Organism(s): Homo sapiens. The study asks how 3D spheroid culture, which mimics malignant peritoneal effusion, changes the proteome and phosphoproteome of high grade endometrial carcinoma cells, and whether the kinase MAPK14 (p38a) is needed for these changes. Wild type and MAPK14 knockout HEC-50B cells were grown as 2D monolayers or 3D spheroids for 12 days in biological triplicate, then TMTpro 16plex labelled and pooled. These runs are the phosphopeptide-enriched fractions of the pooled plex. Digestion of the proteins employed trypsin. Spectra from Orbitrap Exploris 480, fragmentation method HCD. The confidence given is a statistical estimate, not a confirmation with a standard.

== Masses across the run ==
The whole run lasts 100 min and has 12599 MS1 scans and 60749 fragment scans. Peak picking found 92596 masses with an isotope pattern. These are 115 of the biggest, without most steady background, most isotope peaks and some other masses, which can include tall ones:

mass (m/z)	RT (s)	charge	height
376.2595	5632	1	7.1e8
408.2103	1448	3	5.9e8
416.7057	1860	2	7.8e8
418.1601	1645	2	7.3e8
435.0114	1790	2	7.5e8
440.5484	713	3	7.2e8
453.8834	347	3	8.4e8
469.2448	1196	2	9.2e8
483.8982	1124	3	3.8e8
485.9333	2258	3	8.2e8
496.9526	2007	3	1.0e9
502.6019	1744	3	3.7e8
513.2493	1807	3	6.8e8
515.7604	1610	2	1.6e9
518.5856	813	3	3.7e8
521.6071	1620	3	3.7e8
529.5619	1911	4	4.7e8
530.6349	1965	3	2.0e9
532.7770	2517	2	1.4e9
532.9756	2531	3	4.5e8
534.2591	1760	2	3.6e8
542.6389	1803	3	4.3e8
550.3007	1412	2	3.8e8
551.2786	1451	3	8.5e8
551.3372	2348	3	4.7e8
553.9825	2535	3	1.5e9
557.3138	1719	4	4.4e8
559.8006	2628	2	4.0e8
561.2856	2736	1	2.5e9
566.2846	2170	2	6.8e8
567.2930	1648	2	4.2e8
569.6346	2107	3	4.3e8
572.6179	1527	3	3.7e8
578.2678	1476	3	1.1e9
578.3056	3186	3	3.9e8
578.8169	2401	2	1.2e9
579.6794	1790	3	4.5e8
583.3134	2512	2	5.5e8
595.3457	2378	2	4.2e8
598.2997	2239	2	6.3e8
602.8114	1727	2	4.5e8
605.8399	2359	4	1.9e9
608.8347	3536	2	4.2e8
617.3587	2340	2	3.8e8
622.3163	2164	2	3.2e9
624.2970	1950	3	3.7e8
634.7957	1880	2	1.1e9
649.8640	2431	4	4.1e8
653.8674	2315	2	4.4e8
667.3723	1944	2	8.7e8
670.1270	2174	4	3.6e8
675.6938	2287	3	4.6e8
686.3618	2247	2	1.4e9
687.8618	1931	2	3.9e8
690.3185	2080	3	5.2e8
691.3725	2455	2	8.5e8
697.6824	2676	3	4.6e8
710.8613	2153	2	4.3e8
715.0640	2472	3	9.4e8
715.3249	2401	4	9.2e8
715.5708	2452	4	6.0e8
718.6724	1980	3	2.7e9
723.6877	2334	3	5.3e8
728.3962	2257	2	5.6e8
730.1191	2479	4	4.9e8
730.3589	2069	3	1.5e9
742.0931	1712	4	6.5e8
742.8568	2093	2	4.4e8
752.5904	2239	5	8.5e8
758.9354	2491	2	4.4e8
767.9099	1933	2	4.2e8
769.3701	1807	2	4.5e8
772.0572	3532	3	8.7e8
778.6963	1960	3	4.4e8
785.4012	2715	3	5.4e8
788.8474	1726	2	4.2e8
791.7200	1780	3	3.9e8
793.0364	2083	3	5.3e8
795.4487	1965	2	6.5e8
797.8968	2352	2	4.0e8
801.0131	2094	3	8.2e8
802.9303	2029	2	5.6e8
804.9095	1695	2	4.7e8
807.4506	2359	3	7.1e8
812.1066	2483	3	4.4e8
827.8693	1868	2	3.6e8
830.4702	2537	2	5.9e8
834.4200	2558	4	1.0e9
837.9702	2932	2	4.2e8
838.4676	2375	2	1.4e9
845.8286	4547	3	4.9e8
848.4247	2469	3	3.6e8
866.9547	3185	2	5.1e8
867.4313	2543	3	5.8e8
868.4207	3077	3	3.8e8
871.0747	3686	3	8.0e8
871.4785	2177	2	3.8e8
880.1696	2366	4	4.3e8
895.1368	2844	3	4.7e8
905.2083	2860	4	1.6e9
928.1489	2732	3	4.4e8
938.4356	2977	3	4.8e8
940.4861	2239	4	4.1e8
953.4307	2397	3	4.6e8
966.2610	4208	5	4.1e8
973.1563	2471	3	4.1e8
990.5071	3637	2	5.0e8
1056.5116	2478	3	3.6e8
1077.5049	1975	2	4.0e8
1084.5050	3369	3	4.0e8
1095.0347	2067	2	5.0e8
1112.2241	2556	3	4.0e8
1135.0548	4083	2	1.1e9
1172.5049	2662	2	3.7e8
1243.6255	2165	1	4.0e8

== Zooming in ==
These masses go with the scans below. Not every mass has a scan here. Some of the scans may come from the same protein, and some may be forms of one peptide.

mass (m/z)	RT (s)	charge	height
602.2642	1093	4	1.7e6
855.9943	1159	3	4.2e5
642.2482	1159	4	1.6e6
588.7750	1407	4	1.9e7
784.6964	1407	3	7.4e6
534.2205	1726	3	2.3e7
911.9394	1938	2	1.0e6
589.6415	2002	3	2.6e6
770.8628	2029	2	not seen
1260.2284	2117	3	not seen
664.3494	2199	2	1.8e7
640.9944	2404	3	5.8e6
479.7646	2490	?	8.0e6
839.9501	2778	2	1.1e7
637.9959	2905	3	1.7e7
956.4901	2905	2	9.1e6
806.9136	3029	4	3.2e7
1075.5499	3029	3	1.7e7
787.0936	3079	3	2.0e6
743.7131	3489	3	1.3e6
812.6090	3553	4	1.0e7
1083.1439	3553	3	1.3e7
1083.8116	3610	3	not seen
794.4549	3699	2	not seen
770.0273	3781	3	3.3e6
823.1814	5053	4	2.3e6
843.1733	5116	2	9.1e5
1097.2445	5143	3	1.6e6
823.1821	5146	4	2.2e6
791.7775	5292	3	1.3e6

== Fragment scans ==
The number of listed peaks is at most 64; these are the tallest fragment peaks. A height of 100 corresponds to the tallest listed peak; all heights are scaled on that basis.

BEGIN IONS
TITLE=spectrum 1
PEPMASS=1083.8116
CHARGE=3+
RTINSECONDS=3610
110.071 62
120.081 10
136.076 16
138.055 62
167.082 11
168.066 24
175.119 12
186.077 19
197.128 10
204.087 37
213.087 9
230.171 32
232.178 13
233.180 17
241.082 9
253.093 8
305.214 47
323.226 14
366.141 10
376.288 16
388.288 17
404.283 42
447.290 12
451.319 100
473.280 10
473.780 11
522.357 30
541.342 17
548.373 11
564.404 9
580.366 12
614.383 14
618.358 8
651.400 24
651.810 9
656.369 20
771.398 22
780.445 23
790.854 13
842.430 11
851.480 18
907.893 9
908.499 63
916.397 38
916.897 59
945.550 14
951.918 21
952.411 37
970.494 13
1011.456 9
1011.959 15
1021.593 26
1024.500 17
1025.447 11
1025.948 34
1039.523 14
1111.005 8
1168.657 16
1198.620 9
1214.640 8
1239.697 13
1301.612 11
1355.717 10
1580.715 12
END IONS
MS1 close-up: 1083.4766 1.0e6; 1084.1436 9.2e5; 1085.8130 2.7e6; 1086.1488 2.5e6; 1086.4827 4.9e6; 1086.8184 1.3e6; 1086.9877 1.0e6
Fragment annotation:
- 451.319: y1
- 908.499: y6
- 110.071: H immonium
- 916.897: y13-NH3²⁺
- 305.214: whole tag
- 404.283: b1
- 522.357: y2
- 1021.593: y7
- 651.400: y3
- 780.445: y4
- 771.398: b4
- 656.369: b3
- 851.480: y5
- 541.342: b2
- 1168.657: y8
- 136.076: Y immonium
- 376.288: a1
- 1039.523: b7-H3PO4
- 970.494: b6
- 1239.697: y9
- 1301.612: b9-H3PO4
- 842.430: b5
- 120.081: F immonium
- 253.093: int(HN(deam))
First choice: (tmtpro)-VHN(deam)DAQS(ph)FDY(ph)DHDAFLGAEEAK(tmtpro) isolated at M+1, probability 90%
Source protein: Calumenin (CALU, O43852)

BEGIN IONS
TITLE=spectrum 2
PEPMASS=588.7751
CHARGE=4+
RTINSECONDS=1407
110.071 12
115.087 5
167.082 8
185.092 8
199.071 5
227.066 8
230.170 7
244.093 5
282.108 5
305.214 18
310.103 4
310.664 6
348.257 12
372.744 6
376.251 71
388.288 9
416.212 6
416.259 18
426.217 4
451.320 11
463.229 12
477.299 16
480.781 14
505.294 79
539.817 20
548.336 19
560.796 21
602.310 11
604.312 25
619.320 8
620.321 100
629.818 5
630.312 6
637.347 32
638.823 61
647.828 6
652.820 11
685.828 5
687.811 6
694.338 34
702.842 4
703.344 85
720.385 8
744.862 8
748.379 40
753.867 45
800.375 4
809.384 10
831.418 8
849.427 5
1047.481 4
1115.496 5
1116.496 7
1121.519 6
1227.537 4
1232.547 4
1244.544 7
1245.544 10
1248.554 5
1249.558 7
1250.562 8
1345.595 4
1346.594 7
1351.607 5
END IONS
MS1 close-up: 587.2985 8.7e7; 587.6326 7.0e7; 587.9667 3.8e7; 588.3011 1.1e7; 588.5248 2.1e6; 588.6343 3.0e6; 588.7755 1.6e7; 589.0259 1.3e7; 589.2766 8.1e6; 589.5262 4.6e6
Fragment annotation:
- 620.321: b3
- 703.344: y9-H3PO4²⁺
- 505.294: b2
- 376.251: b1
- 638.823: y8-H3PO4²⁺
- 753.867: y10-H3PO4²⁺
- 748.379: b4
- 604.312: y7²⁺
- 560.796: y6²⁺
- 305.214: whole tag
- 416.259: y4²⁺
- 477.299: a2
- 480.781: y5²⁺
- 110.071: H immonium
- 348.257: a1
- 451.320: y1
- 602.310: b3-H2O
- 720.385: a4
- 831.418: b5-H2O
- 372.744: y3²⁺
- 687.811: y8²⁺
- 849.427: b5
- 244.093: int(DQ)
First choice: (tmtpro)-AEDQTES(ph)SC(cam)ESHRK(tmtpro), probability 95%; alternatively (tmtpro)-AEDQTESS(ph)C(cam)ESHRK(tmtpro), probability 5%
These differ only in where the modification sits.
Source protein: Multiple myeloma tumor-associated protein 2 (MMTAG2, Q9BU76)

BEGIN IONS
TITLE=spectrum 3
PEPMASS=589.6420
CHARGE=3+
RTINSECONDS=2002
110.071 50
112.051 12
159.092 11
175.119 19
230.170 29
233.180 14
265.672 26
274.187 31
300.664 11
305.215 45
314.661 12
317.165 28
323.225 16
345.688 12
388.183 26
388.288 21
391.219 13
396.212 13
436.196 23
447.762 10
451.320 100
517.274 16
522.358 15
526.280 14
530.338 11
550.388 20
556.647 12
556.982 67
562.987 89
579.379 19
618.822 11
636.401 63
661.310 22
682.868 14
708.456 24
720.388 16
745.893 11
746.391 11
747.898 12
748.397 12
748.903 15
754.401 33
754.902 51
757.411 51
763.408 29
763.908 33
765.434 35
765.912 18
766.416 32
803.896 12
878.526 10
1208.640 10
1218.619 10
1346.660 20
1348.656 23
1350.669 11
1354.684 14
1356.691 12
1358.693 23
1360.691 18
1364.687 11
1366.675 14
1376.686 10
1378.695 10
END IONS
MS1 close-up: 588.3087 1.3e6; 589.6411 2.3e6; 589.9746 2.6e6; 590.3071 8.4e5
Fragment annotation:
- 451.320: y1
- 556.982: parent-H3PO4³⁺
- 636.401: y4
- 305.215: whole tag
- 265.672: b2-H3PO4²⁺
- 436.196: b4-H2O²⁺
- 579.379: y3
- 517.274: b6-H3PO4²⁺
- 522.358: y2
- 396.212: b4-H3PO4²⁺
- 345.688: b3-H3PO4²⁺
- 314.661: b2²⁺
- 530.338: b2-H3PO4
- 1218.619: b9-H3PO4
- 878.526: y6
First choice: (tmtpro)-RS(ph)C(cam)TLEGGAK(tmtpro), probability 99%
Source protein: Arginine-glutamic acid dipeptide repeats protein (RERE, Q9P2R6)

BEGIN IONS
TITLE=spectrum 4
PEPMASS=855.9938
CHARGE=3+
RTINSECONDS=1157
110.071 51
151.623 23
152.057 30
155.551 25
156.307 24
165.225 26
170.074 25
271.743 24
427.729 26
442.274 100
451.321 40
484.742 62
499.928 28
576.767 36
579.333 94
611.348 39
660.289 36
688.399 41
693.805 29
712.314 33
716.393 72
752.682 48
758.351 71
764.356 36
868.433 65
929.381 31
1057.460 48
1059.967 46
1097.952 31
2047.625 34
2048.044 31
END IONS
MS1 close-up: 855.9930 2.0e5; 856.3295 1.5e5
Fragment annotation:
- 442.274: b1
- 579.333: b2
- 716.393: b3
- 868.433: y4
- 484.742: b5²⁺
- 110.071: H immonium
- 688.399: a3
- 451.321: y1
- 611.348: y2
- 576.767: b7-H3PO4²⁺
First choice: (tmtpro)-HHHHDS(ph)DS(ph)NS(ph)PC(cam)C(cam)K(tmtpro), probability 95%
Source protein: Multiple myeloma tumor-associated protein 2 (MMTAG2, Q9BU76)

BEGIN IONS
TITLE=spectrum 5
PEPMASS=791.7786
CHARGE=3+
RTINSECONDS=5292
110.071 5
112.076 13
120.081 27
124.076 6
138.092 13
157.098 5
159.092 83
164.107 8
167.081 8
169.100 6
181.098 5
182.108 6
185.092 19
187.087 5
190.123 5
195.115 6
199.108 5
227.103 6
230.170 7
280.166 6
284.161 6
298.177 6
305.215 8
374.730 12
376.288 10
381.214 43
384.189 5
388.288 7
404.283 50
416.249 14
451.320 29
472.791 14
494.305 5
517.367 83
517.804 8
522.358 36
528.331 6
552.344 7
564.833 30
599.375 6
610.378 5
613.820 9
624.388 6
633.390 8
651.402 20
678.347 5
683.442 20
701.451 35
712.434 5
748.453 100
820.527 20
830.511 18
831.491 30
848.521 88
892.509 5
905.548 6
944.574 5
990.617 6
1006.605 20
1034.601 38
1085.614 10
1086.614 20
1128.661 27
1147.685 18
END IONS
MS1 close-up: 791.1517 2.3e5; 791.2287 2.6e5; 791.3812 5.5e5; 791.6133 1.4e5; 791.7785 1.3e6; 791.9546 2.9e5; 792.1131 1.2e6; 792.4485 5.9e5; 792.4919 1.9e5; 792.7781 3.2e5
Fragment annotation:
- 748.453: y4
- 848.521: b5
- 159.092: W immonium
- 517.367: b2
- 404.283: b1
- 1034.601: b6
- 522.358: y2
- 701.451: b4
- 564.833: y8-H3PO4²⁺
- 831.491: y5-H3PO4
- 451.320: y1
- 1128.661: y8-H3PO4
- 120.081: F immonium
- 683.442: b4-H2O
- 1006.605: a6
- 651.402: y3
- 820.527: a5
- 185.092: int(PS)
- 1147.685: b7
- 830.511: b5-H2O
- 416.249: y5-H3PO4²⁺
- 472.791: y6-H3PO4²⁺
- 374.730: y4²⁺
- 376.288: a1
- 613.820: y8²⁺
- 305.215: whole tag
- 167.081: int(PS-H2O)
- 633.390: y3-H2O
- 280.166: int(LPS-H2O)
- 227.103: int(PE)
- 298.177: int(LPS)
- 944.574: y6-H3PO4
- 157.098: int(PS-CO)
- 199.108: int(PE-CO)
First choice: (tmtpro)-VLPSFWIPSLT(ph)PEAK(tmtpro), probability 99%
Source protein: Nitric oxide synthase-interacting protein (NOSIP, Q9Y314)

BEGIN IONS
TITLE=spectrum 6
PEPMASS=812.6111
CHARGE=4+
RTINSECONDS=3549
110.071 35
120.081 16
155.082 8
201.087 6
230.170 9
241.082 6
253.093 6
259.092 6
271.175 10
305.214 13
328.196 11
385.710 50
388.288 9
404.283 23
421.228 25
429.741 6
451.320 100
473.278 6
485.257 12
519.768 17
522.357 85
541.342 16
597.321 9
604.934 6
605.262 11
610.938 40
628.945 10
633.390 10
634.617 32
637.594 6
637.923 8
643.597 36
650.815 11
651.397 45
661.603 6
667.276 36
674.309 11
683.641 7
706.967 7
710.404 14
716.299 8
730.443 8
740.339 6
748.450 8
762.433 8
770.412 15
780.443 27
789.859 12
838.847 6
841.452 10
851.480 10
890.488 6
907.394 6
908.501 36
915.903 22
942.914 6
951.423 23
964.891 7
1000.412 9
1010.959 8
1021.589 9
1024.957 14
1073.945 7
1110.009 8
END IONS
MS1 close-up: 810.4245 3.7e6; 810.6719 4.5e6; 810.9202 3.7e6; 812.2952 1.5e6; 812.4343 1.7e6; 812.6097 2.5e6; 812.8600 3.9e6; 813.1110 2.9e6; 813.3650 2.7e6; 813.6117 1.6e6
Fragment annotation:
- 451.320: y1
- 522.357: y2
- 385.710: b4²⁺
- 651.397: y3
- 908.501: y6
- 110.071: H immonium
- 780.443: y4
- 421.228: b5²⁺
- 404.283: b1
- 519.768: b7-H3PO4²⁺
- 541.342: b2
- 120.081: F immonium
- 770.412: b4
- 305.214: whole tag
- 485.257: b6²⁺
- 328.196: b3²⁺
- 650.815: b9-H3PO4²⁺
- 633.390: y3-H2O
- 851.480: y5
- 841.452: b5
- 271.175: b2²⁺
- 1021.589: y7
- 762.433: y4-H2O
- 890.488: y6-H2O
- 201.087: int(AE)
- 253.093: int(DH)
- 241.082: int(EE-H2O)
- 259.092: int(EE)
First choice: (tmtpro)-VHNDAQS(ph)FDY(ph)DHDAFLGAEEAK(tmtpro), probability 99%
Source protein: Calumenin (CALU, O43852)

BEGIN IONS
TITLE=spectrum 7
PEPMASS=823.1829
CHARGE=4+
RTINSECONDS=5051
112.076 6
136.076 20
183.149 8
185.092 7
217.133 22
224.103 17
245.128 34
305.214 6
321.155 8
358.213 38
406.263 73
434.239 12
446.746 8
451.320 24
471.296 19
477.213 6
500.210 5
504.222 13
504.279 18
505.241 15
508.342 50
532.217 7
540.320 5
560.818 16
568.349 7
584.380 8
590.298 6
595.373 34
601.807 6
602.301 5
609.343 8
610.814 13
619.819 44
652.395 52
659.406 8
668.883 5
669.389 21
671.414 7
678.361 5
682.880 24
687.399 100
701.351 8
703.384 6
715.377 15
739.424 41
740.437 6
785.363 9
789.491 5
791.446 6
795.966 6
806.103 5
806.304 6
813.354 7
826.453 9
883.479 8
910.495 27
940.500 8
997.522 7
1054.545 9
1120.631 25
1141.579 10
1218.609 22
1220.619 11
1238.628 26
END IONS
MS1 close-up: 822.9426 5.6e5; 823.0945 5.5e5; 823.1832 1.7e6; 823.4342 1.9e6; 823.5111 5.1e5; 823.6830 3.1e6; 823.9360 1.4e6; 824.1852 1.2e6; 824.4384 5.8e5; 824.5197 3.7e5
Fragment annotation:
- 687.399: b4
- 406.263: b1
- 652.395: y4
- 508.342: y2
- 619.819: y12²⁺
- 739.424: y5
- 358.213: int(LPF)
- 245.128: int(PF)
- 595.373: y3
- 910.495: b7-H3PO4
- 1238.628: y12
- 1120.631: b9-H3PO4
- 451.320: y1
- 217.133: int(PF-CO)
- 1218.609: b9
- 669.389: b4-H2O
- 136.076: Y immonium
- 471.296: int(LPFL)
- 610.814: y12-H2O²⁺
- 1220.619: y12-H2O
- 1141.579: y11
- 1054.545: y10
- 826.453: y6
- 584.380: int(PFLLL)
- 883.479: y7
- 659.406: a4
- 701.351: y13²⁺
- 940.500: y8
- 185.092: int(PS)
- 997.522: y9
- 568.349: int(PLPFL)
- 671.414: int(PFLLLS)
- 532.217: int(PGS(ph)PL)
- 305.214: whole tag
First choice: (tmtpro)-TPPSPGS(ph)PLPFLLLSYPSGGGGSSGSGK(tmtpro), probability 98%
Source protein: Isoform 2 of Protein RUFY3 (RUFY3, Q7L099-2)

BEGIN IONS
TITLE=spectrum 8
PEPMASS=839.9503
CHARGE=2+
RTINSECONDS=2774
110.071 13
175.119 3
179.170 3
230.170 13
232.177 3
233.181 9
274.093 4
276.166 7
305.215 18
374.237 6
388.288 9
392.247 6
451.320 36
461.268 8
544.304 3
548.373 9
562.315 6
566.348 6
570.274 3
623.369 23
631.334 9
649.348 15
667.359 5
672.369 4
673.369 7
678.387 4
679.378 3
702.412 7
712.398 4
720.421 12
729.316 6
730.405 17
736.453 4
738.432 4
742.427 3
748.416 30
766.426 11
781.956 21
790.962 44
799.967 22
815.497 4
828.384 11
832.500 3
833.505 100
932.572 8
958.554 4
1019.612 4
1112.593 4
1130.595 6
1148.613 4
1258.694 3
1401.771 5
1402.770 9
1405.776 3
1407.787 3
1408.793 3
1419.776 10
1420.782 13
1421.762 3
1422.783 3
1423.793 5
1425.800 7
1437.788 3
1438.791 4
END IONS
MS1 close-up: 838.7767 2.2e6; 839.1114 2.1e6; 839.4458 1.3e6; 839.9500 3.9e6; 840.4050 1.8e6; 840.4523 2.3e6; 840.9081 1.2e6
Fragment annotation:
- 833.505: y5
- 790.962: parent-H3PO4²⁺
- 451.320: y1
- 748.416: b5-H3PO4
- 623.369: y3
- 305.215: whole tag
- 649.348: b4-H3PO4
- 828.384: b5-H2O
- 461.268: b2-H3PO4
- 932.572: y6
- 1130.595: b9-H3PO4
- 566.348: y2
- 392.247: b1
- 562.315: b3-H3PO4
- 729.316: b4-H2O
- 958.554: b7-H3PO4
- 1019.612: y7
- 736.453: y4
- 815.497: y5-H2O
First choice: (tmtpro)-SS(ph)TSVPLGDK(tmtpro), probability 75%; alternatively (tmtpro)-SST(ph)SVPLGDK(tmtpro), probability 20%; alternatively (tmtpro)-S(ph)STSVPLGDK(tmtpro), probability 5%
These differ only in where the modification sits.
Source protein: Nuclear distribution protein nudE homolog 1 (NDE1, Q9NXR1)

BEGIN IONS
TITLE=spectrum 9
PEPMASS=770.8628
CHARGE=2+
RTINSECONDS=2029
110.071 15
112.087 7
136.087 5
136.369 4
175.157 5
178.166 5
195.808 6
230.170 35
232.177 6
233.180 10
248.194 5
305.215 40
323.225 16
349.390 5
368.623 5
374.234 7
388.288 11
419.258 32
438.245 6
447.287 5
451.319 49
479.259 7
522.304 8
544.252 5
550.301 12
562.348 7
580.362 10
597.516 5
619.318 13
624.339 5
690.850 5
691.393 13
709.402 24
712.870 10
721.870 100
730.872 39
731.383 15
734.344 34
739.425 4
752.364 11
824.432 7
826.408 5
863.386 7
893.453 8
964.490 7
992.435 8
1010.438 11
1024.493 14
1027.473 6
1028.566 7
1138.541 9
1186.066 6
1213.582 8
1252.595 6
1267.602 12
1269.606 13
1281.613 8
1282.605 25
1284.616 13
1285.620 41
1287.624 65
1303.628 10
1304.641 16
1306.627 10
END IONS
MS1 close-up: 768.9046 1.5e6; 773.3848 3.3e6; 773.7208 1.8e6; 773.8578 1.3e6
Fragment annotation:
- 721.870: parent-H3PO4²⁺
- 451.319: y1
- 305.215: whole tag
- 734.344: b4-H3PO4
- 419.258: b1
- 709.402: y3
- 1024.493: y6-H3PO4
- 619.318: b3-H3PO4
- 691.393: y3-H2O
- 550.301: b2
- 580.362: y2
- 893.453: y5-H3PO4
- 522.304: a2
- 992.435: b6-H3PO4
- 824.432: y4
- 562.348: y2-H2O
- 863.386: b5-H3PO4
First choice: (tmtpro)-NMS(ph)DEEK(tmtpro), probability 95%
Source protein: Tetratricopeptide repeat protein 1 (TTC1, Q99614)

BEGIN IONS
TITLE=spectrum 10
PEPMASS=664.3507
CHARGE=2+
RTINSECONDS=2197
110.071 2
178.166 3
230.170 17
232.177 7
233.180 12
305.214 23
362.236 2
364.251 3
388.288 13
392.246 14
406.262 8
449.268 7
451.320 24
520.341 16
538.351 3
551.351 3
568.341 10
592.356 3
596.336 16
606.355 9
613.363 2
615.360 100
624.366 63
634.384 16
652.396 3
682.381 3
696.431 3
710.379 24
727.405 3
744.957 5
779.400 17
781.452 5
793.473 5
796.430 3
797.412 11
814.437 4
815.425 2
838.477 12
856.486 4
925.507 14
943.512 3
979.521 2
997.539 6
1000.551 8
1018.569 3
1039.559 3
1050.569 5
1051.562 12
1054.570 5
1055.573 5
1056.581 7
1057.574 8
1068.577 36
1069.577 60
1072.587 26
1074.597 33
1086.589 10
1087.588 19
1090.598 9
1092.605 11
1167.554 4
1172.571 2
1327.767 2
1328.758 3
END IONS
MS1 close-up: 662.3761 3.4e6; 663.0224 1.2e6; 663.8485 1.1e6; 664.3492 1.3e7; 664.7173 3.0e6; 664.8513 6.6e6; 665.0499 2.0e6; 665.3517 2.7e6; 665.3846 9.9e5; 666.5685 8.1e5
Fragment annotation: no assignments
First choice: none found

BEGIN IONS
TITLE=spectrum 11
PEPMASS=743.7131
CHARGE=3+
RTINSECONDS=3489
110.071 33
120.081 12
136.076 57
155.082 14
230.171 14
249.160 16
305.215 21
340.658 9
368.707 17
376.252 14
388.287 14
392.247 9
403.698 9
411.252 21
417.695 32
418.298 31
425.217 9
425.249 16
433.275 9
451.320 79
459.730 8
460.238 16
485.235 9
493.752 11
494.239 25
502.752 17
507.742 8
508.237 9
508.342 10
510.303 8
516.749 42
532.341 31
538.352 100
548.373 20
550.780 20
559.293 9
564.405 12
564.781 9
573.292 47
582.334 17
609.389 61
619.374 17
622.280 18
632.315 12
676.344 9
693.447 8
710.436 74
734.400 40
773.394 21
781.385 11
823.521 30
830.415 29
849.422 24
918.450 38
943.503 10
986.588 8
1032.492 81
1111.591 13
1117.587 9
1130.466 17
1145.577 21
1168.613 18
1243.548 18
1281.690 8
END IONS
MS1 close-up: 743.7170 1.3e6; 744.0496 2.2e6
Fragment annotation:
- 538.352: y2
- 1032.492: b7-H3PO4
- 451.320: y1
- 710.436: y4
- 609.389: y3
- 136.076: Y immonium
- 734.400: b4
- 918.450: b6-H3PO4
- 532.341: b2
- 418.298: b1
- 823.521: y5
- 849.422: b5
- 305.215: whole tag
- 1145.577: b8-H3PO4
- 1243.548: b8
- 619.374: b3
- 1130.466: b7
- 986.588: y6
First choice: (tmtpro)-INSDDS(ph)NLYLTASK(tmtpro), probability 99%
Source protein: Ras-related protein Rab-34 (RAB34, Q9BZG1)

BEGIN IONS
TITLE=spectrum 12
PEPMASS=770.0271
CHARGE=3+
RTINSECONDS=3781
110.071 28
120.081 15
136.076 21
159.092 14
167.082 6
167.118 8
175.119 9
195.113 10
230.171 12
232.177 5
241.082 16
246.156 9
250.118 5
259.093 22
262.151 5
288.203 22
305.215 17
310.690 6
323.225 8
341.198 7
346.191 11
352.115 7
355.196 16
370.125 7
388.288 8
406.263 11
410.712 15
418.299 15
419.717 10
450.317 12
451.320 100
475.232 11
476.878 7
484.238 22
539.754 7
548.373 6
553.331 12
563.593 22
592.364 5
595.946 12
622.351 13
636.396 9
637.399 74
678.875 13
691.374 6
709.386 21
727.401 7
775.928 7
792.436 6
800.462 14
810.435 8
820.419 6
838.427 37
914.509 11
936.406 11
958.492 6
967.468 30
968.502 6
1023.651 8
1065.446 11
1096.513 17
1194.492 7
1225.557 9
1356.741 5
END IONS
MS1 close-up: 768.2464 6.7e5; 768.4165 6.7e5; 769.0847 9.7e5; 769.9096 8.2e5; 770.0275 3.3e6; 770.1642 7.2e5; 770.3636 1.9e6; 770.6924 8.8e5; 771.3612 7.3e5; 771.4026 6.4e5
Fragment annotation:
- 451.320: y1
- 637.399: y2
- 838.427: b5-H3PO4
- 967.468: b6-H3PO4
- 259.093: int(EE)
- 136.076: Y immonium
- 709.386: b4-H3PO4
- 1096.513: b7-H3PO4
- 305.215: whole tag
- 241.082: int(EE-H2O)
- 120.081: F immonium
- 800.462: y3
- 159.092: W immonium
- 622.351: b3-H3PO4
- 553.331: b2
- 1065.446: b6
- 406.263: b1
- 936.406: b5
- 914.509: y4
- 1225.557: b8-H3PO4
- 1194.492: b7
- 310.690: y2-NH3²⁺
First choice: (tmtpro)-TFS(ph)SEEEEANYWK(tmtpro), probability 75%; alternatively (tmtpro)-TFSS(ph)EEEEANYWK(tmtpro), probability 25%
These differ only in where the modification sits.
Source protein: Nuclear distribution protein nudE homolog 1 (NDE1, Q9NXR1)

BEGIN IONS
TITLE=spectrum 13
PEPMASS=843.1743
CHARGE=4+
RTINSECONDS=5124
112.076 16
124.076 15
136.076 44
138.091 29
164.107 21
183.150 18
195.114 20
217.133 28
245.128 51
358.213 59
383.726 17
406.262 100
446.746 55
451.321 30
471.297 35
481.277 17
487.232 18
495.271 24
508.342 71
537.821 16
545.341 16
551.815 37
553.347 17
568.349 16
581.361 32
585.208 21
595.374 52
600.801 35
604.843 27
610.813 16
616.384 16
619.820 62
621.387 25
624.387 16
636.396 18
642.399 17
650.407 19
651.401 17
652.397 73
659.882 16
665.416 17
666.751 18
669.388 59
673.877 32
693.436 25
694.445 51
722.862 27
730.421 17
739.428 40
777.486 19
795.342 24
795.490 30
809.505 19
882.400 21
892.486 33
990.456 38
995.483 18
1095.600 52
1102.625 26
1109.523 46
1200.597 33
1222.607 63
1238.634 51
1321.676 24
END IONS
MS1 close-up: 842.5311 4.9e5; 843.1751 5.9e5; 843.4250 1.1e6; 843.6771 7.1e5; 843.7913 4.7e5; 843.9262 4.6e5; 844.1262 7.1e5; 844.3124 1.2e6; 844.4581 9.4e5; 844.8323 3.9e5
Against scan 7, this peptide measures about 79.97 Da heavier. Shared peaks include that scan's b1, y1, y2, y3, y4, y5, y12 and y12²⁺.
Fragment annotation:
- 406.262: b1
- 652.397: y4
- 508.342: y2
- 619.820: y12²⁺
- 669.388: b4-H3PO4
- 358.213: int(LPF)
- 595.374: y3
- 1238.634: y12
- 136.076: Y immonium
- 739.428: y5
- 990.456: b7-H3PO4
- 471.297: int(LPFL)
- 1200.597: b9-H3PO4
- 451.321: y1
- 610.813: y12-H2O²⁺
- 568.349: int(PLPFL)
First choice: (tmtpro)-TPPS(ph)PGS(ph)PLPFLLLSYPSGGGGSSGSGK(tmtpro), probability 90%
Source protein: Isoform 2 of Protein RUFY3 (RUFY3, Q7L099-2)
Another precursor seems to contribute: (tmtpro)-IYLTADNLVLNLQDESFTR, charge 3, m/z 843.79; its peaks: b2 581.361, b3 694.445, b4 795.490, y7 882.400, y8 995.483, b7 1095.600, y9 1109.523, y10 1222.607, y11 1321.676

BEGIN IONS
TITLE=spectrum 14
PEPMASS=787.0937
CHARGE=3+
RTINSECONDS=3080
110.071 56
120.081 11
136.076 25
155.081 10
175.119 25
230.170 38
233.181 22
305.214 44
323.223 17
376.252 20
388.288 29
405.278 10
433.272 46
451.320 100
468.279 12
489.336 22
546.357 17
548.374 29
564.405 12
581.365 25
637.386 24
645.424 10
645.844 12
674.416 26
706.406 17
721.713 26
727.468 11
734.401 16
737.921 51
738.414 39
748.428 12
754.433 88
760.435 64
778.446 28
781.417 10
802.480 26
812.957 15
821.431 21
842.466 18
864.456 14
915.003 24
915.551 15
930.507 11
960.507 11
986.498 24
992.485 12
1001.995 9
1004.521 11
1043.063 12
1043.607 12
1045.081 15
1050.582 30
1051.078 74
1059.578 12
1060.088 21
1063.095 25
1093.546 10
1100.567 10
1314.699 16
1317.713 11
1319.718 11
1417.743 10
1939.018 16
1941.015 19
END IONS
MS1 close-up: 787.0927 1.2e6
Fragment annotation:
- 451.320: y1
- 754.433: parent-H3PO4³⁺
- 433.272: b1
- 305.214: whole tag
- 778.446: b10²⁺
- 674.416: b3
- 802.480: b4
- 637.386: y3
- 821.431: y5-H3PO4
- 546.357: b2
- 706.406: y4-H3PO4
- 915.551: b5
- 812.957: b11-H3PO4²⁺
- 1043.607: b6
- 405.278: a1
- 781.417: parent-NH3³⁺
First choice: (tmtpro)-QLQQLQQLRDS(ph)GEK(tmtpro), probability 99%
Source protein: U4/U6.U5 tri-snRNP-associated protein 1 (SART1, O43290)

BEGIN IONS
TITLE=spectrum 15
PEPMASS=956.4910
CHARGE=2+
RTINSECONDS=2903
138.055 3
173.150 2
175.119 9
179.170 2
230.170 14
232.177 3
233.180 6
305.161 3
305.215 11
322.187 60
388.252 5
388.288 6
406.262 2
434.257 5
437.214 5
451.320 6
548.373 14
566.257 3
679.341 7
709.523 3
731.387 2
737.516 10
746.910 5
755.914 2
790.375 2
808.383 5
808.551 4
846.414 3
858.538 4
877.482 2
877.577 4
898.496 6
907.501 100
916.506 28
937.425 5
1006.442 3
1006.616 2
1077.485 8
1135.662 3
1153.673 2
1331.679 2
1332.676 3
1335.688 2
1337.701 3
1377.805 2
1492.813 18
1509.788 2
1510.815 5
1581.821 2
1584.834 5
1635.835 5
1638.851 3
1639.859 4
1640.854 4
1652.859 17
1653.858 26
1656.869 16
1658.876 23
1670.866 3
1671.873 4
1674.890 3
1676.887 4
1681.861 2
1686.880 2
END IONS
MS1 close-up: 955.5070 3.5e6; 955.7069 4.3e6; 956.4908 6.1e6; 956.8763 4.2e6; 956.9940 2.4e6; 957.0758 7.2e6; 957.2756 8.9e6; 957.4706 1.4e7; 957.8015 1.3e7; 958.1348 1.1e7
Fragment annotation:
- 907.501: parent-H3PO4²⁺
- 322.187: y2
- 1492.813: b8-H3PO4
- 305.215: whole tag
- 737.516: b1
- 175.119: y1
- 1077.485: y9-H3PO4
- 679.341: y5
- 808.383: y6
- 746.910: b8-H3PO4²⁺
- 437.214: y3
- 937.425: y7
- 808.551: b2
- 877.577: b3-H3PO4
- 1006.442: y8-H3PO4
- 305.161: y2-NH3
- 1135.662: b5-H3PO4
- 709.523: a1
- 566.257: y4
- 1006.616: b4-H3PO4
- 790.375: y6-H2O
First choice: (tmtpro)-K(tmtpro)AS(ph)EEIEDFR, probability 99%
Source protein: Intraflagellar transport protein 43 homolog (IFT43, Q96FT9)

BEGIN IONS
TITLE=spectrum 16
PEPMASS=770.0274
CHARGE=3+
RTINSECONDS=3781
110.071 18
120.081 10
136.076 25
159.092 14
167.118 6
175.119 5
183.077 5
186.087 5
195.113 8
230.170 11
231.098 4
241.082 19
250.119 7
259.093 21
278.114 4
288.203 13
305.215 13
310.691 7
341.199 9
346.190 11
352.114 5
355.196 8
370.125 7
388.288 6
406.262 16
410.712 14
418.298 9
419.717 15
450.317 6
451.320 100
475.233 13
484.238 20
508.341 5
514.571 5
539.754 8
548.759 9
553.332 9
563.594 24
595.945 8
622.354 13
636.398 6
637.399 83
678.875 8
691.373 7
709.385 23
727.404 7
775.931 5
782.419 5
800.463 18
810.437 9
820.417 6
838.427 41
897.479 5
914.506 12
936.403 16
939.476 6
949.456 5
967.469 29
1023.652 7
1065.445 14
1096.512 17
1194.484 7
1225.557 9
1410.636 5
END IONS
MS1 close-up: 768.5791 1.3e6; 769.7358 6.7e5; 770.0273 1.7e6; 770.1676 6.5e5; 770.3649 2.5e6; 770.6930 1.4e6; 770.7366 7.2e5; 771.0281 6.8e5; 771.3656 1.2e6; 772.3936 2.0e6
Fragment annotation:
- 451.320: y1
- 637.399: y2
- 838.427: b5-H3PO4
- 967.469: b6-H3PO4
- 136.076: Y immonium
- 709.385: b4-H3PO4
- 259.093: int(EE)
- 241.082: int(EE-H2O)
- 800.463: y3
- 1096.512: b7-H3PO4
- 406.262: b1
- 936.403: b5
- 159.092: W immonium
- 1065.445: b6
- 622.354: b3-H3PO4
- 305.215: whole tag
- 914.506: y4
- 120.081: F immonium
- 553.332: b2
- 1225.557: b8-H3PO4
- 310.691: y2-NH3²⁺
- 250.119: int(NY-CO)
- 1194.484: b7
- 186.087: int(AN)
- 897.479: y4-NH3
- 1410.636: b10-H3PO4
- 278.114: int(NY)
- 231.098: int(EE-CO)
First choice: (tmtpro)-TFS(ph)SEEEEANYWK(tmtpro), probability 75%; alternatively (tmtpro)-TFSS(ph)EEEEANYWK(tmtpro), probability 25%
These differ only in where the modification sits.
Source protein: Nuclear distribution protein nudE homolog 1 (NDE1, Q9NXR1)

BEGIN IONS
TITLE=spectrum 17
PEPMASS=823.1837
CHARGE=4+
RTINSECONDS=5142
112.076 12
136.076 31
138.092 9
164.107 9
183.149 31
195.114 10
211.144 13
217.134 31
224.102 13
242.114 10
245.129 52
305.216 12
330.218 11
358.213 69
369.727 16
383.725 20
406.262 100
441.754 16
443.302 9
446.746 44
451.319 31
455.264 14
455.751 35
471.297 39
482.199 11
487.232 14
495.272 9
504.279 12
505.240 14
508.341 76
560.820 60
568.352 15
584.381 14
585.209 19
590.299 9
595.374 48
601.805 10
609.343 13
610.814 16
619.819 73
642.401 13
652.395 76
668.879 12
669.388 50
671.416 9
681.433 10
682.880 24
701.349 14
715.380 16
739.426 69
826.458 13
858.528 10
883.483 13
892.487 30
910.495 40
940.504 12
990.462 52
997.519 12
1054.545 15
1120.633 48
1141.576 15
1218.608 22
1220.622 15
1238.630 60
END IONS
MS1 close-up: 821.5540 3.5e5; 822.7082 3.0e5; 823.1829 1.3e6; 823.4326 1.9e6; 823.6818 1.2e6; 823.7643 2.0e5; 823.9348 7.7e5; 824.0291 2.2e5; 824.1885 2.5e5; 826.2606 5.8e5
Same precursor as scan 7, but 2 min later. A modification may sit on another residue here, which would move the fragments between the two sites. Recurring here: that scan's y7, y8, y9, y10, y11, y12, y12²⁺ and y13²⁺.
Fragment annotation:
- 406.262: b1
- 652.395: y4
- 508.341: y2
- 619.819: y12²⁺
- 739.426: y5
- 358.213: int(LPF)
- 1238.630: y12
- 245.129: int(PF)
- 990.462: b7-H2O
- 669.388: b4-H3PO4
- 595.374: y3
- 1120.633: b9-H3PO4
- 910.495: b7-H3PO4
- 471.297: int(LPFL)
- 183.149: int(PL-CO)
- 451.319: y1
- 136.076: Y immonium
- 217.134: int(PF-CO)
- 1218.608: b9
- 610.814: y12-H2O²⁺
- 568.352: int(PLPFL)
- 1141.576: y11
- 1054.545: y10
- 1220.622: y12-H2O
- 455.264: int(PLPF)
- 701.349: y13²⁺
- 584.381: int(PFLLL)
- 826.458: y6
- 883.483: y7
- 224.102: int(PGS-H2O)
- 211.144: int(PL)
- 940.504: y8
- 997.519: y9
- 305.216: whole tag
- 681.433: int(PLPFLL)
- 195.114: int(PP)
- 242.114: int(PGS)
- 671.416: int(PFLLLS)
First choice: (tmtpro)-TPPS(ph)PGSPLPFLLLSYPSGGGGSSGSGK(tmtpro), probability 95%
Source protein: Isoform 2 of Protein RUFY3 (RUFY3, Q7L099-2)

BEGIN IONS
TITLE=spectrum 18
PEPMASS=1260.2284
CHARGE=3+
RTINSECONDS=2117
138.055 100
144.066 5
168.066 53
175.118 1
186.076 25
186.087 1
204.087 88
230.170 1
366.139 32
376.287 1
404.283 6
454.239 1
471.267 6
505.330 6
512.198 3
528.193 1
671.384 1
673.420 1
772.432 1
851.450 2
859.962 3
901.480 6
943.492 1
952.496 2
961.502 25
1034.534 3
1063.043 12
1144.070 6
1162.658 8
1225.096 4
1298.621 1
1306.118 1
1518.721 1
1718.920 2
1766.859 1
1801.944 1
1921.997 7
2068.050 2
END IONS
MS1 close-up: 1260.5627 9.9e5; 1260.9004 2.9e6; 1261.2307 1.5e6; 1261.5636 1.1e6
Fragment annotation:
- 138.055: ox HexNAc fragment
- 204.087: ox HexNAc
- 168.066: ox HexNAc-2H2O
- 366.139: ox HexHexNAc
- 961.502: Y1²⁺
- 186.076: ox HexNAc-H2O
- 1063.043: Y2²⁺
- 1921.997: Y1
- 1144.070: Y3²⁺
- 404.283: b1
- 505.330: b2
- 471.267: y4
- 144.066: ox HexNAc fragment
- 1225.096: Y4²⁺
- 859.962: Y0²⁺
- 512.198: ox HexHexNAcFuc
- 1034.534: Y1+Fuc²⁺
- 1718.920: Y0
- 2068.050: Y1+Fuc
- 528.193: ox Hex2HexNAc
- 671.384: y6
- 376.287: a1
- 454.239: y4-NH3
- 175.118: y1
- 772.432: y7
- 1306.118: Y5²⁺
- 673.420: b4
- 1298.621: y12-NH3
First choice: (tmtpro)-VTPAC(cam)NTSLPAQR, glycosylated (about 2060 Da of glycan, composition uncertain), probability 90%
Source protein: C-type mannose receptor 2 (MRC2, Q9UBG0)

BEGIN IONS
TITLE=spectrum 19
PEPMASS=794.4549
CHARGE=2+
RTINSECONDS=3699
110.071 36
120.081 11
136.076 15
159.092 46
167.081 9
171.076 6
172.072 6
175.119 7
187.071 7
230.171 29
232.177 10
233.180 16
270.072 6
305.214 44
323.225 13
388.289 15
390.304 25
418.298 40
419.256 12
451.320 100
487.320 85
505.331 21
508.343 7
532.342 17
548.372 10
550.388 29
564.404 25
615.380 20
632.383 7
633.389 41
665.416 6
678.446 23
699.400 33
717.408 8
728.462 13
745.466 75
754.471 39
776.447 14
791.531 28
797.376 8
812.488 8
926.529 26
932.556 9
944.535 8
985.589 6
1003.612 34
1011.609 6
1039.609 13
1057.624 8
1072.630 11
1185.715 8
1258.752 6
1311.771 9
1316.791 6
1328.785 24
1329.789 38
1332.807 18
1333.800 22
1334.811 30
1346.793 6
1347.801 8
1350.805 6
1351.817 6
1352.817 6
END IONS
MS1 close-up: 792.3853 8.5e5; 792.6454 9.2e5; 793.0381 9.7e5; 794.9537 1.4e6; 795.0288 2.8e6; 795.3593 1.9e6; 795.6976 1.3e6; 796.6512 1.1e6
Fragment annotation:
- 451.320: y1
- 487.320: b2-H3PO4
- 745.466: parent-H3PO4²⁺
- 305.214: whole tag
- 418.298: b1
- 1003.612: y6
- 699.400: b4-H3PO4
- 791.531: y4
- 926.529: b6-H3PO4
- 390.304: a1
- 564.404: y2
- 678.446: y3
- 1039.609: b7-H3PO4
- 1072.630: y7-H3PO4
- 797.376: b4
- 812.488: b5-H3PO4
First choice: (tmtpro)-IS(ph)PDLNIK(tmtpro), probability 99%
Source protein: Cell division cycle-associated protein 2 (CDCA2, Q69YH5)

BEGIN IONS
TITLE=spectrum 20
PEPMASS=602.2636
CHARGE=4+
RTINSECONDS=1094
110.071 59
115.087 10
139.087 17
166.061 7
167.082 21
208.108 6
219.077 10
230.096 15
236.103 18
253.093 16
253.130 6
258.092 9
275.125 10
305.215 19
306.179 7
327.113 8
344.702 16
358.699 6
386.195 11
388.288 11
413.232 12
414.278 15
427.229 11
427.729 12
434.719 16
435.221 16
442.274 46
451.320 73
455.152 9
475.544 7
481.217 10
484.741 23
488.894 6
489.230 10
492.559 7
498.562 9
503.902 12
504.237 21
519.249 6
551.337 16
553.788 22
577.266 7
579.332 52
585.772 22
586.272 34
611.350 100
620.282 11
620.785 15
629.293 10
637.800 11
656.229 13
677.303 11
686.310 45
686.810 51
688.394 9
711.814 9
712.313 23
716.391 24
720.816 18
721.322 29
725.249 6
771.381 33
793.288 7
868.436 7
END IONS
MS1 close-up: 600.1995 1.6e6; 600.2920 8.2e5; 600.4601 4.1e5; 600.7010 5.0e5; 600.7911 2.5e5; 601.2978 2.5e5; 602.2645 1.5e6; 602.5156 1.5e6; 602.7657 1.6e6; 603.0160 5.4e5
Compared with scan 4, this peptide measures about 159.93 Da lighter. Recurring here: that scan's b1, b2, b3, b5²⁺, y1, y2 and y4.
Fragment annotation:
- 611.350: y2
- 451.320: y1
- 110.071: H immonium
- 579.332: b2
- 686.810: b9²⁺ isotope
- 442.274: b1
- 686.310: b9²⁺
- 771.381: y3
- 721.322: b10-H3PO4²⁺ isotope
- 716.391: b3
- 484.741: b5²⁺
- 585.772: b7²⁺
- 305.215: whole tag
- 720.816: b10-H3PO4²⁺
- 435.221: y4²⁺ isotope
- 253.093: int(HD)
- 434.719: y4²⁺
- 551.337: a2
- 230.096: int(PC(cam)-CO)
- 620.785: b8-H2O²⁺ isotope
- 414.278: a1
- 427.729: b4²⁺ isotope
- 620.282: b8-H2O²⁺
- 677.303: b9-H2O²⁺
- 427.229: b4²⁺
- 386.195: y3²⁺
- 629.293: b8²⁺
- 275.125: int(HH)
- 455.152: int(HDSD)
- 258.092: int(PC(cam))
- 688.394: a3
- 306.179: y2²⁺
- 868.436: y4
- 519.249: b6-H2O²⁺
- 358.699: b3²⁺
First choice: (tmtpro)-HHHHDSDSNS(ph)PC(cam)C(cam)K(tmtpro), probability 50%; alternatively (tmtpro)-HHHHDSDS(ph)NSPC(cam)C(cam)K(tmtpro), probability 35%; alternatively (tmtpro)-HHHHDS(ph)DSNSPC(cam)C(cam)K(tmtpro), probability 10%
These differ only in where the modification sits.
Source protein: Multiple myeloma tumor-associated protein 2 (MMTAG2, Q9BU76)

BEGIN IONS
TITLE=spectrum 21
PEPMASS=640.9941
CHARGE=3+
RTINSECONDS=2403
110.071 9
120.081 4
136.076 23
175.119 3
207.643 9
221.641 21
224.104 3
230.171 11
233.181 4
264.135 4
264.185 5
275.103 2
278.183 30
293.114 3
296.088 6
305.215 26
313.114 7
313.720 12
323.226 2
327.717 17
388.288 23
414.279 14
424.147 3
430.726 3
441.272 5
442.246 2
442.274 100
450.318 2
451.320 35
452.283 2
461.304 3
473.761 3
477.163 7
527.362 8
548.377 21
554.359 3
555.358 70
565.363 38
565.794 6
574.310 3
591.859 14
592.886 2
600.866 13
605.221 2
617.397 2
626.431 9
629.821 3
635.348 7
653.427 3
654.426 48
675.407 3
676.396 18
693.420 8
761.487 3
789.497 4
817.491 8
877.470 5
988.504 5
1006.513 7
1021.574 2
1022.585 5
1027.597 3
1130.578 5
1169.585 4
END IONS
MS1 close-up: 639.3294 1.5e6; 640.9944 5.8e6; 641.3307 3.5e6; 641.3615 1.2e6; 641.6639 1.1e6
Fragment annotation:
- 442.274: b1
- 555.358: b2
- 654.426: b3
- 565.363: y2
- 451.320: y1
- 278.183: b2²⁺
- 305.215: whole tag
- 136.076: Y immonium
- 221.641: b1²⁺
- 676.396: y3-NH3
- 327.717: b3²⁺
- 414.279: a1
- 110.071: H immonium
- 626.431: a3
- 817.491: b4
- 693.420: y3
- 527.362: a2
- 1006.513: y6-H3PO4
- 565.794: b7-H3PO4²⁺
- 877.470: y5-H3PO4
- 1130.578: b7-H3PO4
- 1169.585: y7-H3PO4
- 789.497: a4
- 675.407: y3-H2O
- 293.114: int(YE)
- 629.821: b8-H3PO4²⁺
- 275.103: int(YE-H2O)
First choice: (tmtpro)-HLVYES(ph)DQNK(tmtpro), probability 99%
Source protein: Calumenin (CALU, O43852)

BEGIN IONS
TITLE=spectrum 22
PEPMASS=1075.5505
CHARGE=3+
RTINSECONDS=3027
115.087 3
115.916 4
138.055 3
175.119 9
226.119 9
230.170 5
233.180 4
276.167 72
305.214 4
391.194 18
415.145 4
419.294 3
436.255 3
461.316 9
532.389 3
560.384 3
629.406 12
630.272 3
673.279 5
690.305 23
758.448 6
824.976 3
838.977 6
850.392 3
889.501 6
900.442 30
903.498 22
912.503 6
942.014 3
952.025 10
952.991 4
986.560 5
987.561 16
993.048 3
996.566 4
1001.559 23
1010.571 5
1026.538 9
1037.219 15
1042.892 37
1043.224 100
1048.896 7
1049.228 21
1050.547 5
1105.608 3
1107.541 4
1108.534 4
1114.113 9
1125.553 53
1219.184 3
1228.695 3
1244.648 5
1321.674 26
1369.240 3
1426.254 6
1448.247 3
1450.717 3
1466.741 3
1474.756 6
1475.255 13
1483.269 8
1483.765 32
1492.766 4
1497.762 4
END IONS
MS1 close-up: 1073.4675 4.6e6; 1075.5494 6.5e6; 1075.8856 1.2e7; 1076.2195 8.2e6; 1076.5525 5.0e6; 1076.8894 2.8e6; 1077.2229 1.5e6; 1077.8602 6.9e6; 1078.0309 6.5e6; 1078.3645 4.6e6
Fragment annotation:
- 1043.224: parent-H3PO4³⁺ isotope
- 276.167: y2
- 1125.553: y10
- 1042.892: parent-H3PO4³⁺
- 900.442: y8
- 1321.674: y12
- 690.305: y6
- 1001.559: b12-H3PO4²⁺
- 903.498: b10-H3PO4²⁺
- 391.194: y3
- 629.406: b3-H3PO4
- 952.025: b11-H3PO4²⁺
- 226.119: int(PQ)
- 461.316: b1
- 1114.113: b14-H3PO4²⁺
- 175.119: y1
- 838.977: b9-H3PO4²⁺
- 758.448: b4-H3PO4
- 1426.254: b20-H3PO4²⁺
- 1244.648: b8-H3PO4
- 673.279: y6-NH3
- 986.560: b6-H3PO4
- 1050.547: b12²⁺
- 1108.534: y10-NH3
- 305.214: whole tag
- 415.145: int(PSDD)
- 1107.541: y10-H2O
- 1450.717: y13
- 1219.184: b16-H3PO4²⁺
- 560.384: b2
- 532.389: a2
- 436.255: int(PQPL)
- 942.014: y14²⁺
First choice: (tmtpro)-RVS(ph)EVEEEK(tmtpro)EPVPQPLPSDDTR, probability 99%
Source protein: U4/U6.U5 tri-snRNP-associated protein 1 (SART1, O43290)

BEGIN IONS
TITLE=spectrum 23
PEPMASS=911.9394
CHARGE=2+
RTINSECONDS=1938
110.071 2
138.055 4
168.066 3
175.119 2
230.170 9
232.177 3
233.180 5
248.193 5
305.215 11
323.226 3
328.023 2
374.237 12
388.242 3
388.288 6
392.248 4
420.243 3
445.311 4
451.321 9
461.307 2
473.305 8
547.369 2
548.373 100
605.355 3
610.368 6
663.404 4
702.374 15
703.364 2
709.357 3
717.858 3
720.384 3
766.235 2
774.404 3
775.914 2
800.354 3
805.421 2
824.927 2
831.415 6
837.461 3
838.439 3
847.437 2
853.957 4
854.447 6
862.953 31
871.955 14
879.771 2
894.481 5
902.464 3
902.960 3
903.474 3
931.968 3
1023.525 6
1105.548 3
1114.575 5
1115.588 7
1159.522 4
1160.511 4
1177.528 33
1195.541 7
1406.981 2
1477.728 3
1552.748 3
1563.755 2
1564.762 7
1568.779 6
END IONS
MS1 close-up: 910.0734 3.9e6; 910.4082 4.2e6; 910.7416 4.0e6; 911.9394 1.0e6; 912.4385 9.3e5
Fragment annotation:
- 548.373: y2
- 1177.528: b9-H3PO4
- 862.953: parent-H3PO4²⁺
- 702.374: b4-H3PO4
- 305.215: whole tag
- 451.321: y1
- 473.305: b2-H3PO4
- 831.415: b5-H3PO4
- 1023.525: y7
- 894.481: y6
- 663.404: y3
- 800.354: b4
- 837.461: y5
First choice: (tmtpro)-S(ph)VNDEGSSDPK(tmtpro), probability 99%
Source protein: Arginine-glutamic acid dipeptide repeats protein (RERE, Q9P2R6)

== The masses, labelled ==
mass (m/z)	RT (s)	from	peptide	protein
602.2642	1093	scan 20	(tmtpro)-HHHHDSDSNS(ph)PC(cam)C(cam)K(tmtpro) (site uncertain)	MMTAG2
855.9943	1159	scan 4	(tmtpro)-HHHHDS(ph)DS(ph)NS(ph)PC(cam)C(cam)K(tmtpro)	MMTAG2
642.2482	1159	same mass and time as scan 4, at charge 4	(tmtpro)-HHHHDS(ph)DS(ph)NS(ph)PC(cam)C(cam)K(tmtpro)	MMTAG2
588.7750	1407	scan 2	(tmtpro)-AEDQTES(ph)SC(cam)ESHRK(tmtpro) (site uncertain)	MMTAG2
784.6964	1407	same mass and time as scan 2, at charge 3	(tmtpro)-AEDQTES(ph)SC(cam)ESHRK(tmtpro) (site uncertain)	MMTAG2
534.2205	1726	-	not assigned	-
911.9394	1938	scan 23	(tmtpro)-S(ph)VNDEGSSDPK(tmtpro)	RERE
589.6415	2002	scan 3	(tmtpro)-RS(ph)C(cam)TLEGGAK(tmtpro)	RERE
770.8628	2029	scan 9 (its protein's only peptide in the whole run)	(tmtpro)-NMS(ph)DEEK(tmtpro)	TTC1 (rests on one peptide)
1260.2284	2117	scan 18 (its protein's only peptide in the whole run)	(tmtpro)-VTPAC(cam)NTSLPAQR with an N-glycan of about 2060 Da, composition not settled	MRC2 (rests on one peptide)
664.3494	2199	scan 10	not assigned	-
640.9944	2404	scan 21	(tmtpro)-HLVYES(ph)DQNK(tmtpro)	CALU
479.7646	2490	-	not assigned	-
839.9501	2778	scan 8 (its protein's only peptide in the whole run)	(tmtpro)-SS(ph)TSVPLGDK(tmtpro) (site uncertain)	NDE1 (rests on one peptide)
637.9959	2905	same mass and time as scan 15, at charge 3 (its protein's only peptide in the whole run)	(tmtpro)-K(tmtpro)AS(ph)EEIEDFR	IFT43 (rests on one peptide)
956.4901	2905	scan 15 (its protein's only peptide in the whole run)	(tmtpro)-K(tmtpro)AS(ph)EEIEDFR	IFT43 (rests on one peptide)
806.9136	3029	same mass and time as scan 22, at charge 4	(tmtpro)-RVS(ph)EVEEEK(tmtpro)EPVPQPLPSDDTR	SART1
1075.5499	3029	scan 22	(tmtpro)-RVS(ph)EVEEEK(tmtpro)EPVPQPLPSDDTR	SART1
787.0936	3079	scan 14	(tmtpro)-QLQQLQQLRDS(ph)GEK(tmtpro)	SART1
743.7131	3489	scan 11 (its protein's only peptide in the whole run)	(tmtpro)-INSDDS(ph)NLYLTASK(tmtpro)	RAB34 (rests on one peptide)
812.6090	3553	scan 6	(tmtpro)-VHNDAQS(ph)FDY(ph)DHDAFLGAEEAK(tmtpro)	CALU
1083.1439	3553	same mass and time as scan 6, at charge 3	(tmtpro)-VHNDAQS(ph)FDY(ph)DHDAFLGAEEAK(tmtpro)	CALU
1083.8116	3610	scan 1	(tmtpro)-VHN(deam)DAQS(ph)FDY(ph)DHDAFLGAEEAK(tmtpro) isolated at M+1	CALU
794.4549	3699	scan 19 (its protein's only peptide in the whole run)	(tmtpro)-IS(ph)PDLNIK(tmtpro)	CDCA2 (rests on one peptide)
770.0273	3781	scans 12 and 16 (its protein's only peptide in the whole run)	(tmtpro)-TFS(ph)SEEEEANYWK(tmtpro) (site uncertain)	NDE1 (rests on one peptide)
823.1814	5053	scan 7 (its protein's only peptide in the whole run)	(tmtpro)-TPPSPGS(ph)PLPFLLLSYPSGGGGSSGSGK(tmtpro)	RUFY3 (rests on one peptide)
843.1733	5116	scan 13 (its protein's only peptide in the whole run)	(tmtpro)-TPPS(ph)PGS(ph)PLPFLLLSYPSGGGGSSGSGK(tmtpro)	RUFY3 (rests on one peptide)
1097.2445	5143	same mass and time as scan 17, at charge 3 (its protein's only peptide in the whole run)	(tmtpro)-TPPS(ph)PGSPLPFLLLSYPSGGGGSSGSGK(tmtpro)	RUFY3 (rests on one peptide)
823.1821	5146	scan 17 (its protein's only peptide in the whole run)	(tmtpro)-TPPS(ph)PGSPLPFLLLSYPSGGGGSSGSGK(tmtpro)	RUFY3 (rests on one peptide)
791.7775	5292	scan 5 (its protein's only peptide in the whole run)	(tmtpro)-VLPSFWIPSLT(ph)PEAK(tmtpro)	NOSIP (rests on one peptide)

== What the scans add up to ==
- Scans 1, 6 and 21: 2 peptides of Calumenin (CALU, O43852). These scans cover residues 38-59 and 272-281 of its 315 residues.
- Scans 2, 4 and 20: 2 peptides of Multiple myeloma tumor-associated protein 2 (MMTAG2, Q9BU76). These scans cover residues 171-184 and 226-239 of its 263 residues.
- Scans 3 and 23: 2 peptides of Arginine-glutamic acid dipeptide repeats protein (RERE, Q9P2R6). These scans cover residues 39-48 and 692-702 of its 1566 residues.
- Scans 8, 12 and 16: 2 peptides of Nuclear distribution protein nudE homolog 1 (NDE1, Q9NXR1). These scans cover residues 7-19 and 306-315 of its 335 residues.
- Scans 14 and 22: 2 peptides of U4/U6.U5 tri-snRNP-associated protein 1 (SART1, O43290). These scans cover residues 446-467 and 511-524 of its 800 residues.